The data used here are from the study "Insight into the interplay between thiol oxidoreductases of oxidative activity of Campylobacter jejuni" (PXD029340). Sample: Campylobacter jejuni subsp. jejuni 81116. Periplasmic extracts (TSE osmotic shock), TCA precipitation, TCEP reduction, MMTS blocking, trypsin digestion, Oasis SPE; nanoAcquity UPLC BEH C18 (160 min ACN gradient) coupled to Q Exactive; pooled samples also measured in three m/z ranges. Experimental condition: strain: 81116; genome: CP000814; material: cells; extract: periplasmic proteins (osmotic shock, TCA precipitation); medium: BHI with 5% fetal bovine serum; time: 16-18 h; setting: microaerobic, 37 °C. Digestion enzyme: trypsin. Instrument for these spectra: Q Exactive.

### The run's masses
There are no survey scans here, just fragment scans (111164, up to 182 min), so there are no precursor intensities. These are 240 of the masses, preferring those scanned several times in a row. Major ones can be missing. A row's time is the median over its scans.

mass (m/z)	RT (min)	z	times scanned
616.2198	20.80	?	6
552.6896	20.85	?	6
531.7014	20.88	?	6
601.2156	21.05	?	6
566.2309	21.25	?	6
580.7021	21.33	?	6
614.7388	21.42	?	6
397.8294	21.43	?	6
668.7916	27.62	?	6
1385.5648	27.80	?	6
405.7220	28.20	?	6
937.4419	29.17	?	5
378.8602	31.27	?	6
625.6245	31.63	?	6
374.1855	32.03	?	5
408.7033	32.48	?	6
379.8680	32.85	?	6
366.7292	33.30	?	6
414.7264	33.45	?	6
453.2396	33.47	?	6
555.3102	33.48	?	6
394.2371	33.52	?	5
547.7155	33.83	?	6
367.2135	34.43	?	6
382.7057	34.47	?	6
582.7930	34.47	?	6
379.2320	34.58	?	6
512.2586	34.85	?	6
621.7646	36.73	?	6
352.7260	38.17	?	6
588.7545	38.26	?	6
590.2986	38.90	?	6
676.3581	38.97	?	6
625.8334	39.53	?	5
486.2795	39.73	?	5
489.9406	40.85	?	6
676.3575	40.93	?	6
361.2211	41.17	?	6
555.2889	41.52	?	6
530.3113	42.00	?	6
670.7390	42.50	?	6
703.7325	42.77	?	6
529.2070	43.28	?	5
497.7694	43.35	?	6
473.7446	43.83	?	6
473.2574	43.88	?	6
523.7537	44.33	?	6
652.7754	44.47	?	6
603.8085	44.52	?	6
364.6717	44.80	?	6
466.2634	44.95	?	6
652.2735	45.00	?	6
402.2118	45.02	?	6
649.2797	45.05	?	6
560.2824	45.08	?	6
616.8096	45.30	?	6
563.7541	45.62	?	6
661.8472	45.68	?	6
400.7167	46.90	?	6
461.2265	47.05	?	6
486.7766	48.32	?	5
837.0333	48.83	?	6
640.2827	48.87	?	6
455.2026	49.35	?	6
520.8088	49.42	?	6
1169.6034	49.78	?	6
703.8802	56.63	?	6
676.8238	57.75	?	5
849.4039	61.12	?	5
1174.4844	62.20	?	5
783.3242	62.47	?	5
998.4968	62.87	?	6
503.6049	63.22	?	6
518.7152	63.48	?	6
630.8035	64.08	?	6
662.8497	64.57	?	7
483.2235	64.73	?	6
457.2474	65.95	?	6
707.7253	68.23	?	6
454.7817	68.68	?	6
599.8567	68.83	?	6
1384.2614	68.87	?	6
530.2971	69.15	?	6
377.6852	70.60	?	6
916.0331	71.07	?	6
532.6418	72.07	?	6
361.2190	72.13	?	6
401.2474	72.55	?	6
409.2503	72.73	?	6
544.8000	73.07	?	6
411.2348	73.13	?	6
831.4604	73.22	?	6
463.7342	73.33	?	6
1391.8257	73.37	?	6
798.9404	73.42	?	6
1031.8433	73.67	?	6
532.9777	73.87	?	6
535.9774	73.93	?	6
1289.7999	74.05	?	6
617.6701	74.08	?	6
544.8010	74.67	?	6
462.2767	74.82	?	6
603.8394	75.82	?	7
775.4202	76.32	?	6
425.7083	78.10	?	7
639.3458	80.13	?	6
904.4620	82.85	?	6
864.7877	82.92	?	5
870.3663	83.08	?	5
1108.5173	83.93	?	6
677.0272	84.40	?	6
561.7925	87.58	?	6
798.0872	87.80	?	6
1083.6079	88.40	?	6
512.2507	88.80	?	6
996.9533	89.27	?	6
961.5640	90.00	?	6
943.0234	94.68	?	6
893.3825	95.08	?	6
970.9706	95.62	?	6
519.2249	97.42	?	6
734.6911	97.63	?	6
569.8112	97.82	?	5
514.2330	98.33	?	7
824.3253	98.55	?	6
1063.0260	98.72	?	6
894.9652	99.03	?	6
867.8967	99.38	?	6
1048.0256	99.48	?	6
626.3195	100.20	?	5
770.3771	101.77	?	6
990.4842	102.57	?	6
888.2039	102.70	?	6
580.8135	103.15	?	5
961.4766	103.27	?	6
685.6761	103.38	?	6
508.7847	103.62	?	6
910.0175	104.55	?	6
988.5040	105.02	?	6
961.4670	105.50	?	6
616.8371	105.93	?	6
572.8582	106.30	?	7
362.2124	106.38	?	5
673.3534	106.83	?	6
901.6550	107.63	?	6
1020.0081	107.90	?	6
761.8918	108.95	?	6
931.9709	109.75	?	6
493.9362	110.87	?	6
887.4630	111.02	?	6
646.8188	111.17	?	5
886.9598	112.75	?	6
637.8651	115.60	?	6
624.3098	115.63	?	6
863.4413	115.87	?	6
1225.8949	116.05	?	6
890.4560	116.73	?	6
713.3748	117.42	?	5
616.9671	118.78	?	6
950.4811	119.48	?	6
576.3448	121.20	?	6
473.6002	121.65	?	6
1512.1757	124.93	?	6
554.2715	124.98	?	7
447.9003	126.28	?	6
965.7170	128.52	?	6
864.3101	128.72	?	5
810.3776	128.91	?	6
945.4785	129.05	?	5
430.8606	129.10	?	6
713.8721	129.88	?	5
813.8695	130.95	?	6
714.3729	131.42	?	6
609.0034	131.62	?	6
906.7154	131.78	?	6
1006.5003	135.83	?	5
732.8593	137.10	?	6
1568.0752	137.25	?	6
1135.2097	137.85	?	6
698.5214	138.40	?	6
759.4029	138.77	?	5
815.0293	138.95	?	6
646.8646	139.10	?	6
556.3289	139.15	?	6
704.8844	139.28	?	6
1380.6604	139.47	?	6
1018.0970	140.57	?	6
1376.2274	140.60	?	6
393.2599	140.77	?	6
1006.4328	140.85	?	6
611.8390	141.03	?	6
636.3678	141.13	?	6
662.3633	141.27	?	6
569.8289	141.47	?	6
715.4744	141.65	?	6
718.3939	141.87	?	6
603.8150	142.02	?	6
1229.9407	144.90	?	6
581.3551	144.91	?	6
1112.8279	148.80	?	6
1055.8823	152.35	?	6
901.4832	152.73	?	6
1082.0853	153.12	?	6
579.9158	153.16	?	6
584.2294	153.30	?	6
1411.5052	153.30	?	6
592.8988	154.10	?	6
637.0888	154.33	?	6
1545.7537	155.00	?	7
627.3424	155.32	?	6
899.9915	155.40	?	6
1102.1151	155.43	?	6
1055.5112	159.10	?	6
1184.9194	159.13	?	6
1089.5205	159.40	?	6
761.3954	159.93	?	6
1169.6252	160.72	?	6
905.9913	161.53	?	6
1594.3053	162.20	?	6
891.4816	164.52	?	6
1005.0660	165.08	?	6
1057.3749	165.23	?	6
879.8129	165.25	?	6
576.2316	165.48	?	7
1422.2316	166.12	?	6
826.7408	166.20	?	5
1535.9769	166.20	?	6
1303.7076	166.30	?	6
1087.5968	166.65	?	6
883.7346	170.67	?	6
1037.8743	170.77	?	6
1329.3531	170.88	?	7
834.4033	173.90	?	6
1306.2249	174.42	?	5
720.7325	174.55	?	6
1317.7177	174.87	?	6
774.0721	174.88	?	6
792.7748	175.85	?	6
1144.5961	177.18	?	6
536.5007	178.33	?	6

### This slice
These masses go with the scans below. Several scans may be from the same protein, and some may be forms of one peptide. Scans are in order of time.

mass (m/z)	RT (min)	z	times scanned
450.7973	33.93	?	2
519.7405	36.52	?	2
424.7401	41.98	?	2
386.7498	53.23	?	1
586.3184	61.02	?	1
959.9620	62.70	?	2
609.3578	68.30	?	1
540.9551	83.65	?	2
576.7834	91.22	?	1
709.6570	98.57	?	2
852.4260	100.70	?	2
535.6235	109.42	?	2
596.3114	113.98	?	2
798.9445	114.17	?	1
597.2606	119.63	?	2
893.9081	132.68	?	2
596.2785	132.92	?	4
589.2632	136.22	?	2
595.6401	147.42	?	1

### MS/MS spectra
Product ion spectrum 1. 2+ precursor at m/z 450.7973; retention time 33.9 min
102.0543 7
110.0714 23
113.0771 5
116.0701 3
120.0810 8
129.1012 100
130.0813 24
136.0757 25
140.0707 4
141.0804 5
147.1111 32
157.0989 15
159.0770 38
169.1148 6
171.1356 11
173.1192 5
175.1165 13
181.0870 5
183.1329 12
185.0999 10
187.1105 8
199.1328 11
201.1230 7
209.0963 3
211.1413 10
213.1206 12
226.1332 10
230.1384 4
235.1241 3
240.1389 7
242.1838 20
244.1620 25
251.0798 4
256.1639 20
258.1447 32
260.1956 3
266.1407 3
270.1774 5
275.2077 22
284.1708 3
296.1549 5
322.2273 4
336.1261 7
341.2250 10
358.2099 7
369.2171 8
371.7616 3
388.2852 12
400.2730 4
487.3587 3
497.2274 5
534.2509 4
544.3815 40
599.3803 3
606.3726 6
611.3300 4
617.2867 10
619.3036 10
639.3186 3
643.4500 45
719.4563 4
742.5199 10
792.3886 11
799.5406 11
Annotated peaks:
129.1012: y1-18
643.4500: y6
544.3815: y5
159.0770: b2
258.1447: b3
147.1111: y1
275.2077: y2
256.1639: internal GVV
388.2852: y3
799.5406: y8
742.5199: y7
240.1389: b3-18
400.2730: y8^2+
322.2273: y6^2+
487.3587: y4
371.7616: y7^2+
Proposed sequence: TGVVGVLKK 99%
From: Hippurate hydrolase (hipO, P45493)

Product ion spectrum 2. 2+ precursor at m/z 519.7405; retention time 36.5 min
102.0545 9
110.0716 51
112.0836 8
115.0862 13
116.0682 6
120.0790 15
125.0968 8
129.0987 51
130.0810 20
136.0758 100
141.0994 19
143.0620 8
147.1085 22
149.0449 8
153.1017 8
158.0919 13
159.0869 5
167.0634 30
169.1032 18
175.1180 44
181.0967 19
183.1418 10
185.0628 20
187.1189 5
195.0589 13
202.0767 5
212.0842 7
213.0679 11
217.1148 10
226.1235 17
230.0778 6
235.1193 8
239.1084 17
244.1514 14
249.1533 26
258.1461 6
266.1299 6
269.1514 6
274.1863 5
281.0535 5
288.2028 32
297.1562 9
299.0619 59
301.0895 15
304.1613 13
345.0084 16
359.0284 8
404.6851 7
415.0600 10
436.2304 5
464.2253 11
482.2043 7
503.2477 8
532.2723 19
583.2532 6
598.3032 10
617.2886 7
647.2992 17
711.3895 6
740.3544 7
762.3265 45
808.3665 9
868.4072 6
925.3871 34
Annotated peaks:
136.0758: imm(Y)
762.3265: y6
175.1180: y1
925.3871: y7
532.2723: y4
647.2992: y5
304.1613: y2
158.0919: y1-17
102.0545: imm(E)
Proposed sequence: IYDDVEER 99%
From: histidine kinase (FZV72_05690, A0A5Y8Y7E2)

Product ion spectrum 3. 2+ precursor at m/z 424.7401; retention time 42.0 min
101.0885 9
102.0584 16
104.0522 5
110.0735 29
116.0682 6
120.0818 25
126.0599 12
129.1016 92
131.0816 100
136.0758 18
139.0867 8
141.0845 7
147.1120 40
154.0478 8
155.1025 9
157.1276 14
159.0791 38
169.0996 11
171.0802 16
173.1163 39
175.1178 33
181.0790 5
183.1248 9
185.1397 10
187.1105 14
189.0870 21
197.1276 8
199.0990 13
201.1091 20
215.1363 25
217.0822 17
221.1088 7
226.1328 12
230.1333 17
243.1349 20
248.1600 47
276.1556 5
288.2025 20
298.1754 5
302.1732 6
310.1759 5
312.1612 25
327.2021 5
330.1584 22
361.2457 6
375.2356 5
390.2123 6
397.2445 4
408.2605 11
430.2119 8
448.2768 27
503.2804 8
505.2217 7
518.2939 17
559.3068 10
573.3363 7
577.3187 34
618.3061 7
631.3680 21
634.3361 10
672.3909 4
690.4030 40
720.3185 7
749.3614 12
Annotated peaks:
131.0816: a2
129.1016: y1-18
248.1600: y2
147.1120: y1
690.4030: y6
159.0791: b2
577.3187: y5
448.2768: y4
559.3068: y5-18
302.1732: internal SIT
361.2457: y3
672.3909: y6-18
Proposed sequence: SALESITK 99%
From: Large ribosomal subunit protein uL4 (rplD, A8FP20)

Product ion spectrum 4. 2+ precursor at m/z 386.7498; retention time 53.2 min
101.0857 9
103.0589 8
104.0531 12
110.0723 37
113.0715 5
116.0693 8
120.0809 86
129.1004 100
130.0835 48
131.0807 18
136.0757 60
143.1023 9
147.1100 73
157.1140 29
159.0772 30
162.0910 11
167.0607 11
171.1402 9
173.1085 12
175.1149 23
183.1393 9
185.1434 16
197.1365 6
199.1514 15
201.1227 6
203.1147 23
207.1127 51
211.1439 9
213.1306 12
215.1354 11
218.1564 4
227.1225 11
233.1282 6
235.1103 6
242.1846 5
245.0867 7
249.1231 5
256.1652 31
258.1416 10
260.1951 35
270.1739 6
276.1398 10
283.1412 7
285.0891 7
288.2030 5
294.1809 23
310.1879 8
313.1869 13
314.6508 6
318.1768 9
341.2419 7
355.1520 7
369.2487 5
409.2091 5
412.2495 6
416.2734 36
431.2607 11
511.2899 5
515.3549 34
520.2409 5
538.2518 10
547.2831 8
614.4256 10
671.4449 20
Relative to scan 1, the neutral mass is about 128.10 Da lighter. The peaks in common include that scan's b2, b3 and y1. Shifted by that mass: scan 1's y3 to 260.1951 (y2 here), y6 to 515.3549 (y5 here), y7 to 614.4256 (y6 here), y8 to 671.4449 (y7 here).
Annotated peaks:
129.1004: y1-18
147.1100: y1
260.1951: y2
515.3549: y5
256.1652: internal GVV
159.0772: b2
671.4449: y7
131.0807: a2
313.1869: internal GVVG
614.4256: y6
258.1416: b3
242.1846: y2-18
369.2487: internal VGVL
Proposed sequence: TGVVGVLK 98%
From: Hippurate hydrolase (hipO, P45493)

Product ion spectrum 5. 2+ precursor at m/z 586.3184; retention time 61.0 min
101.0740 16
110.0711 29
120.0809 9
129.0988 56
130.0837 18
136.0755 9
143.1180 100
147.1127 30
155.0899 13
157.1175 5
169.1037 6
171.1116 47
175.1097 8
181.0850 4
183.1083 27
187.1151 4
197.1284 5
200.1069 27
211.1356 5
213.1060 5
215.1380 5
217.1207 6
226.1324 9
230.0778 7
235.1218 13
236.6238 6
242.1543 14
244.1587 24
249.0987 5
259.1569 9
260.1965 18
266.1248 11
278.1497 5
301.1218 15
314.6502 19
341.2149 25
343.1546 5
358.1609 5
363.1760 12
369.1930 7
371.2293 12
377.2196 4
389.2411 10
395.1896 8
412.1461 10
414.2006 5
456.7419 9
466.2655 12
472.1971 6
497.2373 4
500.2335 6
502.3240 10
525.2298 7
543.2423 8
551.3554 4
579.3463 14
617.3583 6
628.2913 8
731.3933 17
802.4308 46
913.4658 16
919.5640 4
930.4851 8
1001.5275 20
Annotated peaks:
143.1180: a2
171.1116: b2
802.4308: y7
147.1127: y1
1001.5275: y9
130.0837: y1-17
260.1965: y2
731.3933: y6
913.4658: y8-17
371.2293: y3-18
389.2411: y3
502.3240: y4
456.7419: y8-18^2+
930.4851: y8
230.0778: internal ND
358.1609: internal DIE
414.2006: internal ANDI
Proposed sequence: GIAQANDIEIK 50%; else GLAQANDIEIK 50%
Mass alone cannot separate the I and L versions.
From: Hippurate hydrolase (hipO, P45493)

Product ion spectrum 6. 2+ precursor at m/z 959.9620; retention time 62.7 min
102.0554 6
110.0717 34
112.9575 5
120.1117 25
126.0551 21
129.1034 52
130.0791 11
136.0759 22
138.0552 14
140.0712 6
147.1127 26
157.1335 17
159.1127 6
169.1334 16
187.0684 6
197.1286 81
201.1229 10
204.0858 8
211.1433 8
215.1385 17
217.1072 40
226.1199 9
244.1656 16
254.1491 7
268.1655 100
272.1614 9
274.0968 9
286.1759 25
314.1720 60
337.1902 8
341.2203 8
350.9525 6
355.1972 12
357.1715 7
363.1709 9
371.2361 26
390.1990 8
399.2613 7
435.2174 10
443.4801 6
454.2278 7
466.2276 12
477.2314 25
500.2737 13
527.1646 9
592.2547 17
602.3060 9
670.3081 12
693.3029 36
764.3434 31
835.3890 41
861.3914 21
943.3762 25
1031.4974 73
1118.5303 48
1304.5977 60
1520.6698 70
Annotated peaks:
268.1655: b3-18
197.1286: b2-18
1031.4974: y10
1520.6698: y15
1304.5977: y13
129.1034: y1-18
1118.5303: y11
835.3890: y8
693.3029: y6
764.3434: y7
147.1127: y1
477.2314: y4
286.1759: b3
592.2547: y5
215.1385: b2
355.1972: internal SPVA
201.1229: internal IS
272.1614: internal AIS
390.1990: y3
399.2613: b4
254.1491: internal AIS-18
102.0554: imm(E)
Proposed sequence: LTAISEGESPVAATDSNEK 99%
From: histidine kinase (FZV72_05690, A0A5Y8Y7E2)

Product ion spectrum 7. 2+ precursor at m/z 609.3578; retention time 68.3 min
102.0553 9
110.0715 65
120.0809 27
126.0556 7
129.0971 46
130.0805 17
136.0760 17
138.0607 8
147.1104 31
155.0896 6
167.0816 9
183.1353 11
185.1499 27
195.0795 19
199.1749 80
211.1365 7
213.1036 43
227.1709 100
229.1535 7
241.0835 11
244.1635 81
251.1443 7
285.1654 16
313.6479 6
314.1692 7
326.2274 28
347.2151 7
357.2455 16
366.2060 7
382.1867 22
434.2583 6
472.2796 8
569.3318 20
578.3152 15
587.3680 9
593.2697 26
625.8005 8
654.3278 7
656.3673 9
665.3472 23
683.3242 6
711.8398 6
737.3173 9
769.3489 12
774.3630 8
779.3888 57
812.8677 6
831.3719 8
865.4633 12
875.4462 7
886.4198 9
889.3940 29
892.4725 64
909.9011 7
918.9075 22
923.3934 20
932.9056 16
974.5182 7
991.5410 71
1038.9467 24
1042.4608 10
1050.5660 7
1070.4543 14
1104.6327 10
Annotated peaks:
227.1709: b2
991.5410: y10
892.4725: y9
779.3888: y8
147.1104: y1
665.3472: y7
578.3152: y6
1104.6327: y11
875.4462: y9-17
974.5182: y10-17
434.2583: y4
Proposed sequence: ILVLNSGSSSIK 99%
From: Acetate kinase (ackA, A8FLB9)

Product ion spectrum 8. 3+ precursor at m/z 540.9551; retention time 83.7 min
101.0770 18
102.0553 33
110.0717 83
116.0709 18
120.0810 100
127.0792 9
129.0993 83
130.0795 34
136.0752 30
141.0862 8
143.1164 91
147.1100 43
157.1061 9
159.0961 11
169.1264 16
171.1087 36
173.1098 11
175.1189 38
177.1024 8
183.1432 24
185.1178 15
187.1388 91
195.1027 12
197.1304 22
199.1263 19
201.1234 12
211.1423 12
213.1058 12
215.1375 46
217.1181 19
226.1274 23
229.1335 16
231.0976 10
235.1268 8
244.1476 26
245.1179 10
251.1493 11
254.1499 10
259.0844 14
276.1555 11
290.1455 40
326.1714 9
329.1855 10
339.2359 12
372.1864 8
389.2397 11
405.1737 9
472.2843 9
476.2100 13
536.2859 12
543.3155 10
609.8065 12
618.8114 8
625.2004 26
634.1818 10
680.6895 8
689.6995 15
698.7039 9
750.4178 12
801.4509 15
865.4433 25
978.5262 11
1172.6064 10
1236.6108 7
Annotated peaks:
143.1164: a2
147.1100: y1
102.0553: imm(E)
865.4433: y7
801.4509: y7-64
750.4178: y6
536.2859: y4
609.8065: y10-18^2+
978.5262: y8
254.1499: b3-18
1172.6064: y10-64
472.2843: y4-64
618.8114: y10^2+
1236.6108: y10
Proposed sequence: GLTIEEIDTLM(+15.99)NKK 90%
From: Acetate kinase (ackA, A8FLB9)

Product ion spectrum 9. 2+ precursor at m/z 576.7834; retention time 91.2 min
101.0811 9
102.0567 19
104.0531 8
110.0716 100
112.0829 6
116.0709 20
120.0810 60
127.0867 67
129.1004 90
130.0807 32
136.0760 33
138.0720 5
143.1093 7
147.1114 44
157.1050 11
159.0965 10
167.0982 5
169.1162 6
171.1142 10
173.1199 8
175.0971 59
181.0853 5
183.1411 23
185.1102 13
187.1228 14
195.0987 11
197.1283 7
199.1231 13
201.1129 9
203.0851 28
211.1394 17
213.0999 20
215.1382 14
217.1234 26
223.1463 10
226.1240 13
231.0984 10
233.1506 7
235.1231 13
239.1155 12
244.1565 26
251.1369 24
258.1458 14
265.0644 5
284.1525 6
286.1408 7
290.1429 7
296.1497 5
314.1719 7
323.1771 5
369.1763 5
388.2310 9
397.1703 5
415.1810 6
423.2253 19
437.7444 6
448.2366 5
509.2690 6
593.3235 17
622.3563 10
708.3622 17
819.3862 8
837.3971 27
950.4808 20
Annotated peaks:
129.1004: y1-18
120.0810: imm(F)
147.1114: y1
203.0851: b2
837.3971: y7
950.4808: y8
423.2253: y3
593.3235: y5
708.3622: y6
258.1458: y2-18
104.0531: imm(M)
819.3862: y7-18
286.1408: internal DGL
415.1810: internal IEDG
Proposed sequence: AMIEDGLFEK 99%
From: Hippurate hydrolase (hipO, P45493)

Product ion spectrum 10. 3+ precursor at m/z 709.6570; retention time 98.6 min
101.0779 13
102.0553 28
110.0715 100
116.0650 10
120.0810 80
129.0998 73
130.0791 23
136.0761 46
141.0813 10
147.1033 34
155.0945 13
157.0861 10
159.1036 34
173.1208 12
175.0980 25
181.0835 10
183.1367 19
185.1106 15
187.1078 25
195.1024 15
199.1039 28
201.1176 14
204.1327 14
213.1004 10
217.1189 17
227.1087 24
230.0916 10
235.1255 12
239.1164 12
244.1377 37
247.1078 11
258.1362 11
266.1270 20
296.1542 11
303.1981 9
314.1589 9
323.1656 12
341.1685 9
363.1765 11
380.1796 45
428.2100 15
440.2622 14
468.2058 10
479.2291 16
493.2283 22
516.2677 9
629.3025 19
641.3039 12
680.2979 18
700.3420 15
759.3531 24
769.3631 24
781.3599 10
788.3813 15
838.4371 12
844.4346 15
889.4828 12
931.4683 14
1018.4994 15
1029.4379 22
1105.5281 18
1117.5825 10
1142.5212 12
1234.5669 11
Annotated peaks:
110.0715: imm(H)
120.0810: imm(F)
380.1796: b6^2+
102.0553: imm(E)
759.3531: b6
1029.4379: y9
493.2283: b8^2+
266.1270: b2
1142.5212: y10
516.2677: b4
Proposed sequence: HQIHENPELGFDELC(+45.99)TAK 90%
From: Hippurate hydrolase (hipO, P45493)

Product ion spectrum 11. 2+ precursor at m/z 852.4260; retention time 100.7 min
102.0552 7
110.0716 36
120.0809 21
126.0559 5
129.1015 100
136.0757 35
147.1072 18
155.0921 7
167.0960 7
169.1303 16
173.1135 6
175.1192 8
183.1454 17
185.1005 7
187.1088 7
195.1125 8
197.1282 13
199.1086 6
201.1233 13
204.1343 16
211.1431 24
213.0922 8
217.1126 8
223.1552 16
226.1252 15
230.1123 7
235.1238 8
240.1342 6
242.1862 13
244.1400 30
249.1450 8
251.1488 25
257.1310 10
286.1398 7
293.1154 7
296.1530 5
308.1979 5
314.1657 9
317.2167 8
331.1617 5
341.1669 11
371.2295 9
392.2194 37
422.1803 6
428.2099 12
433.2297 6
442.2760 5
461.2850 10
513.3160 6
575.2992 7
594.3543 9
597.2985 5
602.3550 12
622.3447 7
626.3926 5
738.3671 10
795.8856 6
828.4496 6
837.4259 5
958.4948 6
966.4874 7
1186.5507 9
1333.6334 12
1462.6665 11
Annotated peaks:
129.1015: y1-18
136.0757: imm(Y)
120.0809: imm(F)
204.1343: y2
242.1862: b2
1333.6334: y11
1462.6665: y12
738.3671: y6
1186.5507: y10
371.2295: b3
317.2167: y3
966.4874: b8
102.0552: imm(E)
575.2992: y5
187.1088: y2-17
795.8856: y13^2+
837.4259: y7
Proposed sequence: LKEFGYEVYEEIGK 99%
From: Hippurate hydrolase (hipO, P45493)

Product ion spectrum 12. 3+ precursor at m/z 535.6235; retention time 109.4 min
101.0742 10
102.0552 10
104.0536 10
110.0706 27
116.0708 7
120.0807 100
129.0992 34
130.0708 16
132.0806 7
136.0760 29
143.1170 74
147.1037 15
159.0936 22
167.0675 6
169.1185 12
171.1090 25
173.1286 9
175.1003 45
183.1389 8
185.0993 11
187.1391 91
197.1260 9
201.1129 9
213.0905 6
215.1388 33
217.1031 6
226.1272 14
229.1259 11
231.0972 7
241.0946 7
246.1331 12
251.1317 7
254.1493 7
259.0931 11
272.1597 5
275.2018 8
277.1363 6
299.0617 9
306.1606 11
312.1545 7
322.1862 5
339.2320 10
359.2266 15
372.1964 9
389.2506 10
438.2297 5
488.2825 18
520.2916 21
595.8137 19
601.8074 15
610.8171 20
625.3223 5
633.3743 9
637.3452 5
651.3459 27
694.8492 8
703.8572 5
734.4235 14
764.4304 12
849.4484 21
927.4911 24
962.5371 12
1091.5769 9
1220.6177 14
Relative to scan 8, this peptide measures about 15.99 Da lighter. Shifted by that mass: that scan's y4 to 520.2916, y6 to 734.4235, y7 to 849.4484, y8 to 962.5371, y10 to 1220.6177.
Annotated peaks:
143.1170: a2
849.4484: y7
520.2916: y4
610.8171: y10^2+
601.8074: y10-18^2+
734.4235: y6
1220.6177: y10
962.5371: y8
102.0552: imm(E)
389.2506: y3
104.0536: imm(M)
1091.5769: y9
633.3743: y5
254.1493: b3-18
272.1597: b3
625.3223: b6-18
Proposed sequence: GLTIEEIDTLMNKK 99%
From: Acetate kinase (ackA, A8FLB9)

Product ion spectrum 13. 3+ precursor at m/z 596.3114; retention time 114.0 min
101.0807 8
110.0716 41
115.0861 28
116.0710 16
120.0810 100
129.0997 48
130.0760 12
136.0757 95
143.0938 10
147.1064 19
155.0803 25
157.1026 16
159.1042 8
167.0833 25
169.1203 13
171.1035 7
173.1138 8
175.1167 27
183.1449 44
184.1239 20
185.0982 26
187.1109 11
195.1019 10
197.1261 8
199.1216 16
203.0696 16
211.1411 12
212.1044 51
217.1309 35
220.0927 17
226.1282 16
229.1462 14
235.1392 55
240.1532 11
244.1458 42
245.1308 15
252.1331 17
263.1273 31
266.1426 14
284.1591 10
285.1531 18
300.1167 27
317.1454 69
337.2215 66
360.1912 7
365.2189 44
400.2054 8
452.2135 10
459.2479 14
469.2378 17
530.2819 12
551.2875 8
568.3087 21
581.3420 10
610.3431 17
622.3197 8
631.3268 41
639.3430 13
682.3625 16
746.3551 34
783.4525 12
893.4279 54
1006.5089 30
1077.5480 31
Annotated peaks:
120.0810: imm(F)
893.4279: y7
110.0716: imm(H)
631.3268: y5
746.3551: y6
1077.5480: y9
1006.5089: y8
115.0861: a2
175.1167: y1
568.3087: internal PSVANV
285.1531: internal VAN
469.2378: internal PSVAN
459.2479: y3
530.2819: y4
284.1591: internal PSV
Proposed sequence: AAPSVANVAIFDTAFHR 99%
From: Acetate kinase (ackA, A8FLB9)

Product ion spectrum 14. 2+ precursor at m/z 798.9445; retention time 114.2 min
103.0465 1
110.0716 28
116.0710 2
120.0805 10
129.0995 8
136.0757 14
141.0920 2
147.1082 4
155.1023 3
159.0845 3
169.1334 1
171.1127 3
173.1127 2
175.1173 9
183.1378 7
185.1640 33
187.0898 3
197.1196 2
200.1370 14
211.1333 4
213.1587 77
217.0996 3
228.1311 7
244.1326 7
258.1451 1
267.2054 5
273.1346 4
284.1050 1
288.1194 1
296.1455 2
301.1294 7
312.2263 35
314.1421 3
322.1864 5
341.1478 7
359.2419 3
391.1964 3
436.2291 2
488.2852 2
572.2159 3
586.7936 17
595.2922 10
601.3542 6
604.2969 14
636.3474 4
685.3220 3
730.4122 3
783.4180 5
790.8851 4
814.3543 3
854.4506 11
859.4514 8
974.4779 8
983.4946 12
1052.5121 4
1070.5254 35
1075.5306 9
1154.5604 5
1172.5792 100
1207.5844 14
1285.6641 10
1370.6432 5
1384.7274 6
Annotated peaks:
1172.5792: y10
213.1587: b2
312.2263: b3
185.1640: a2
586.7936: y10^2+
1285.6641: y11
175.1173: y1
1075.5306: y9
859.4514: y7
974.4779: y8
1384.7274: y12
1154.5604: y10-18
730.4122: y6
359.2419: y3
572.2159: internal PTDEE
488.2852: y4
Proposed sequence: VLVIPTDEELEIAR 99%
From: Acetate kinase (ackA, A8FLB9)
Looks chimeric with: NLYHSEAFSINFR/2 at m/z 799.39, with y2 322.1864, b3 391.1964, y3 436.2291, y5 636.3474, y6 783.4180, y7 854.4506, y8 983.4946, y9 1070.5254, y10 1207.5844, y11 1370.6432

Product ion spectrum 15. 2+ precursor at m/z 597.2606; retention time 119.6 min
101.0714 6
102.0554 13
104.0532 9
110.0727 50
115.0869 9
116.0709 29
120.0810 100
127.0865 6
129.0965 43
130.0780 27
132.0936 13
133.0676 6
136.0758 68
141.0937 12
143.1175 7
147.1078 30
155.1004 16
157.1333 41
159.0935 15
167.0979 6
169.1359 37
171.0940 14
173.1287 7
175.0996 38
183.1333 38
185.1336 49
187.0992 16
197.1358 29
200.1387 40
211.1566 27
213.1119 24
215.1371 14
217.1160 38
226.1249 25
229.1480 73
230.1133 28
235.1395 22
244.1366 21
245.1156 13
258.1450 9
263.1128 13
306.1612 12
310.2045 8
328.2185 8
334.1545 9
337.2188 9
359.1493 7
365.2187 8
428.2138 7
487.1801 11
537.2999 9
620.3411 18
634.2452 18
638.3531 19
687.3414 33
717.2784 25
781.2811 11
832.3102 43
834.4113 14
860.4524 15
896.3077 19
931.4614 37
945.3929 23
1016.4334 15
Annotated peaks:
120.0810: imm(F)
136.0758: imm(Y)
832.3102: y6-64
157.1333: a2
945.3929: y7-64
896.3077: y6
634.2452: y4
1016.4334: y8-64
781.2811: y5
487.1801: y3
104.0532: imm(M)
Proposed sequence: LALDM(+15.99)FC(+45.99)YR 99%
From: Acetate kinase (ackA, A8FLB9)

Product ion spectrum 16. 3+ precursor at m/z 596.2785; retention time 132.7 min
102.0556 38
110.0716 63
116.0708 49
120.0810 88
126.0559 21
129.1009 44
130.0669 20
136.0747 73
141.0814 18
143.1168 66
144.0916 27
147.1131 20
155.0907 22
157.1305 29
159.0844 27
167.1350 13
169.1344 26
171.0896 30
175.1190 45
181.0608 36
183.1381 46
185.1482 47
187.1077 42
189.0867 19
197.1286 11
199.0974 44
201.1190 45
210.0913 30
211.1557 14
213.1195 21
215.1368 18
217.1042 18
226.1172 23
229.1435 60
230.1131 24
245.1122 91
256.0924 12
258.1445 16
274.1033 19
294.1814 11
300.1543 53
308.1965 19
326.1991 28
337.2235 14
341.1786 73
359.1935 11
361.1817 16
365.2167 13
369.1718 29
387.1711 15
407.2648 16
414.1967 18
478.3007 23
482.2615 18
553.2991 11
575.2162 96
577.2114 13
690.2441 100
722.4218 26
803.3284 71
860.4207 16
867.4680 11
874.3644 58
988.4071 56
Annotated peaks:
690.2441: y6
575.2162: y5
803.3284: y7
110.0716: imm(H)
874.3644: y8
988.4071: y9
300.1543: internal LAD
175.1190: y1
102.0556: a1
189.0867: a2
274.1033: b3
482.2615: b5-18
414.1967: internal ADLN
258.1445: internal SGI
256.0924: b3-18
553.2991: b6-18
Proposed sequence: ESGILADLNALDGC(+45.99)GHR 90%
From: Acetate kinase (ackA, A8FLB9)

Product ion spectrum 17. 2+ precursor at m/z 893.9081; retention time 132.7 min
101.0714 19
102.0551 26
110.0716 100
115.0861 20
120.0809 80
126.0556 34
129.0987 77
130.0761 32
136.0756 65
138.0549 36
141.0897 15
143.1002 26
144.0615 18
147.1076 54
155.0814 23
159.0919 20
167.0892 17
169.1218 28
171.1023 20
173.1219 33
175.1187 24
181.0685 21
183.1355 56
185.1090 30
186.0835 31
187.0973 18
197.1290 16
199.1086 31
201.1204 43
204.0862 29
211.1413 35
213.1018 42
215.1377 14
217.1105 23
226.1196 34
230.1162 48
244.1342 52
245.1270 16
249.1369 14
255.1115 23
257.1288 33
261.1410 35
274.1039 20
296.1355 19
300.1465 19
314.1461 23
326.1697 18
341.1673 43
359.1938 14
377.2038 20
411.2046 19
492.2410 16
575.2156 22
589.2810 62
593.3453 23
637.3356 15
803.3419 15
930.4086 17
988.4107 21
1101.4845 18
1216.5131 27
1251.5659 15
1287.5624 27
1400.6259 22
The same neutral mass as scan 16, at another charge and at about the same time. The peaks in common include that scan's b3, y1, y5, y7 and y9.
Annotated peaks:
110.0716: imm(H)
1287.5624: y12
1216.5131: y11
102.0551: a1
175.1187: y1
575.2156: y5
1400.6259: y13
988.4107: y9
274.1039: b3
1101.4845: y10
803.3419: y7
Proposed sequence: ESGILADLNALDGC(+45.99)GHR 90%
From: Acetate kinase (ackA, A8FLB9)

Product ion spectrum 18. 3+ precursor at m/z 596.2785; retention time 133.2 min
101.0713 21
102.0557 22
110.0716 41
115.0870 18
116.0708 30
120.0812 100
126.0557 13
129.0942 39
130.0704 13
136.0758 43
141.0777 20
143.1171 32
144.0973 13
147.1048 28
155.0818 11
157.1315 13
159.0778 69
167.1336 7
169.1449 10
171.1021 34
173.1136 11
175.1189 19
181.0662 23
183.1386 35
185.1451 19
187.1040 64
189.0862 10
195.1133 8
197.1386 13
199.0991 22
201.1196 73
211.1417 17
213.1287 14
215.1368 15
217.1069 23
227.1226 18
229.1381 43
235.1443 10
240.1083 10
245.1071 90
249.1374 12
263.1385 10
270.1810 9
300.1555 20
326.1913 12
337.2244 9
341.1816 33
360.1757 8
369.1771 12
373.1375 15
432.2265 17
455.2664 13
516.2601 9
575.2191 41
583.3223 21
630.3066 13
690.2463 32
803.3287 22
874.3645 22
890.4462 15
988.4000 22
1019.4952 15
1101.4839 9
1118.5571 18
Same precursor as scan 16. Shared peaks include that scan's y1, y5, y6, y7, y8 and y9.
Annotated peaks:
575.2191: y5
110.0716: imm(H)
690.2463: y6
988.4000: y9
102.0557: a1
803.3287: y7
874.3645: y8
175.1189: y1
369.1771: b4-18
189.0862: a2
1101.4839: y10
Proposed sequence: ESGILADLNALDGC(+45.99)GHR 90%
From: Acetate kinase (ackA, A8FLB9)

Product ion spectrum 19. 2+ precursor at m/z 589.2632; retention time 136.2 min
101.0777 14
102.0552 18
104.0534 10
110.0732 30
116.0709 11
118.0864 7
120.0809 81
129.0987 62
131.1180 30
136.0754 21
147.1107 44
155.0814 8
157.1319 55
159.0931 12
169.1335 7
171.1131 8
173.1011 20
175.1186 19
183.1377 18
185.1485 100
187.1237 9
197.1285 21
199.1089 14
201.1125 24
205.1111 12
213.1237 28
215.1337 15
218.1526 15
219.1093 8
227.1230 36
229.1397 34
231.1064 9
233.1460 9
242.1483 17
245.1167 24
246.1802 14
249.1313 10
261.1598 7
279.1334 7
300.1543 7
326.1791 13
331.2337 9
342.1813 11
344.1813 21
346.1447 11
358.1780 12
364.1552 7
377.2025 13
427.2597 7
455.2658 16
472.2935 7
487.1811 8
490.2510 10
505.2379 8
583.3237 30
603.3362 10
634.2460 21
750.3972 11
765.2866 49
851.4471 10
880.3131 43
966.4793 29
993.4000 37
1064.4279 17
Against scan 15, this peptide measures about 15.99 Da lighter. Shared peaks include scan 15's y3 and y4. Moved by the same mass: scan 15's y5 to 765.2866, y6 to 880.3131.
Annotated peaks:
120.0809: imm(F)
157.1319: a2
765.2866: y5
880.3131: y6
993.4000: y7
136.0754: imm(Y)
634.2460: y4
175.1186: y1
1064.4279: y8
104.0534: imm(M)
487.1811: y3
300.1543: internal ALD
Proposed sequence: LALDMFC(+45.99)YR 99%
From: Acetate kinase (ackA, A8FLB9)

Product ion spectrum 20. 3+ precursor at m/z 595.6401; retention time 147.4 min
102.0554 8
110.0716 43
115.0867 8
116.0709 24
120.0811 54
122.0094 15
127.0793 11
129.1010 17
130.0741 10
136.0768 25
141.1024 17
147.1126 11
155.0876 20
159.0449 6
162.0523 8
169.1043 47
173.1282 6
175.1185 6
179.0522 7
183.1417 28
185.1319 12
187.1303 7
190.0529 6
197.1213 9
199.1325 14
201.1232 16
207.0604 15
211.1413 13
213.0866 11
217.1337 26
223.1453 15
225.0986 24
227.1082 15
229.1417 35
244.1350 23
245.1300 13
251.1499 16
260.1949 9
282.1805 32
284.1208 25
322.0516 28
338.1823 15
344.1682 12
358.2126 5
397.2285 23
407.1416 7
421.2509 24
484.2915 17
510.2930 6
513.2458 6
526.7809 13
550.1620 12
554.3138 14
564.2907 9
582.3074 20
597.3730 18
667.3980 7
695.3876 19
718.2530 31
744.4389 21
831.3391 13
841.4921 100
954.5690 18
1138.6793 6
Annotated peaks:
841.4921: y7
120.0811: imm(F)
110.0716: imm(H)
282.1805: internal PAI
718.2530: b7
322.0516: b3
421.2509: y7^2+
744.4389: y6
695.3876: internal PFISHL
954.5690: y8
597.3730: y5
484.2915: y4
129.1010: y1-18
122.0094: a1
338.1823: internal ISH
199.1325: y3^2+
831.3391: b8
550.1620: b5
147.1126: y1
260.1949: y2
1138.6793: y10
358.2126: internal LPF
Proposed sequence: C(+45.99)GDLDPAILPFISHLK 35%; else C(+45.99)GDIDPAILPFISHLK 30%; else C(+45.99)GDIDPAILPFISHIK 30%
Mass alone cannot separate the I and L versions.
From: Acetate kinase (ackA, A8FLB9)

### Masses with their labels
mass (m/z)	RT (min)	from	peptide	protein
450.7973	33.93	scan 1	TGVVGVLKK	hipO
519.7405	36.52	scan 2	IYDDVEER	histidine kinase (A0A5Y8Y7E2)
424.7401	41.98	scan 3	SALESITK	rplD
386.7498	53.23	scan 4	TGVVGVLK	hipO
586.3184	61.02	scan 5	GIAQANDIEIK (I or L uncertain)	hipO
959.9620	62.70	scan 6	LTAISEGESPVAATDSNEK	histidine kinase (A0A5Y8Y7E2)
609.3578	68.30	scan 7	ILVLNSGSSSIK	ackA
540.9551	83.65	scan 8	GLTIEEIDTLM(+15.99)NKK	ackA
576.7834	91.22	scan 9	AMIEDGLFEK	hipO
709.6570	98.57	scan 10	HQIHENPELGFDELC(+45.99)TAK	hipO
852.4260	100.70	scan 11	LKEFGYEVYEEIGK	hipO
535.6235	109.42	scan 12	GLTIEEIDTLMNKK	ackA
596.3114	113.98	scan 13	AAPSVANVAIFDTAFHR	ackA
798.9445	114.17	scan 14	VLVIPTDEELEIAR	ackA
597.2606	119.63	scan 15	LALDM(+15.99)FC(+45.99)YR	ackA
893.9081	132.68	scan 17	ESGILADLNALDGC(+45.99)GHR	ackA
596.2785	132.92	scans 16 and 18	ESGILADLNALDGC(+45.99)GHR	ackA
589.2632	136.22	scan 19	LALDMFC(+45.99)YR	ackA
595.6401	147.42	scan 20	C(+45.99)GDLDPAILPFISHLK (I or L uncertain)	ackA

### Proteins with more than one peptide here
- Scans 1, 4, 5, 9, 10 and 11: 6 peptides of Hippurate hydrolase (hipO, P45493). These scans cover residues 19-36, 42-64, 142-151 and 277-287 of its 383 residues.
- Scans 2 and 6: 2 peptides of histidine kinase (FZV72_05690, A0A5Y8Y7E2). These scans cover residues 124-142 and 262-269 of its 769 residues.
- Scans 7, 8, 12, 13, 14, 15, 16, 17, 18, 19 and 20: 7 peptides of Acetate kinase (ackA, A8FLB9). These scans cover residues 3-14, 72-88, 134-150, 239-268, 296-304 and 374-387 of its 395 residues.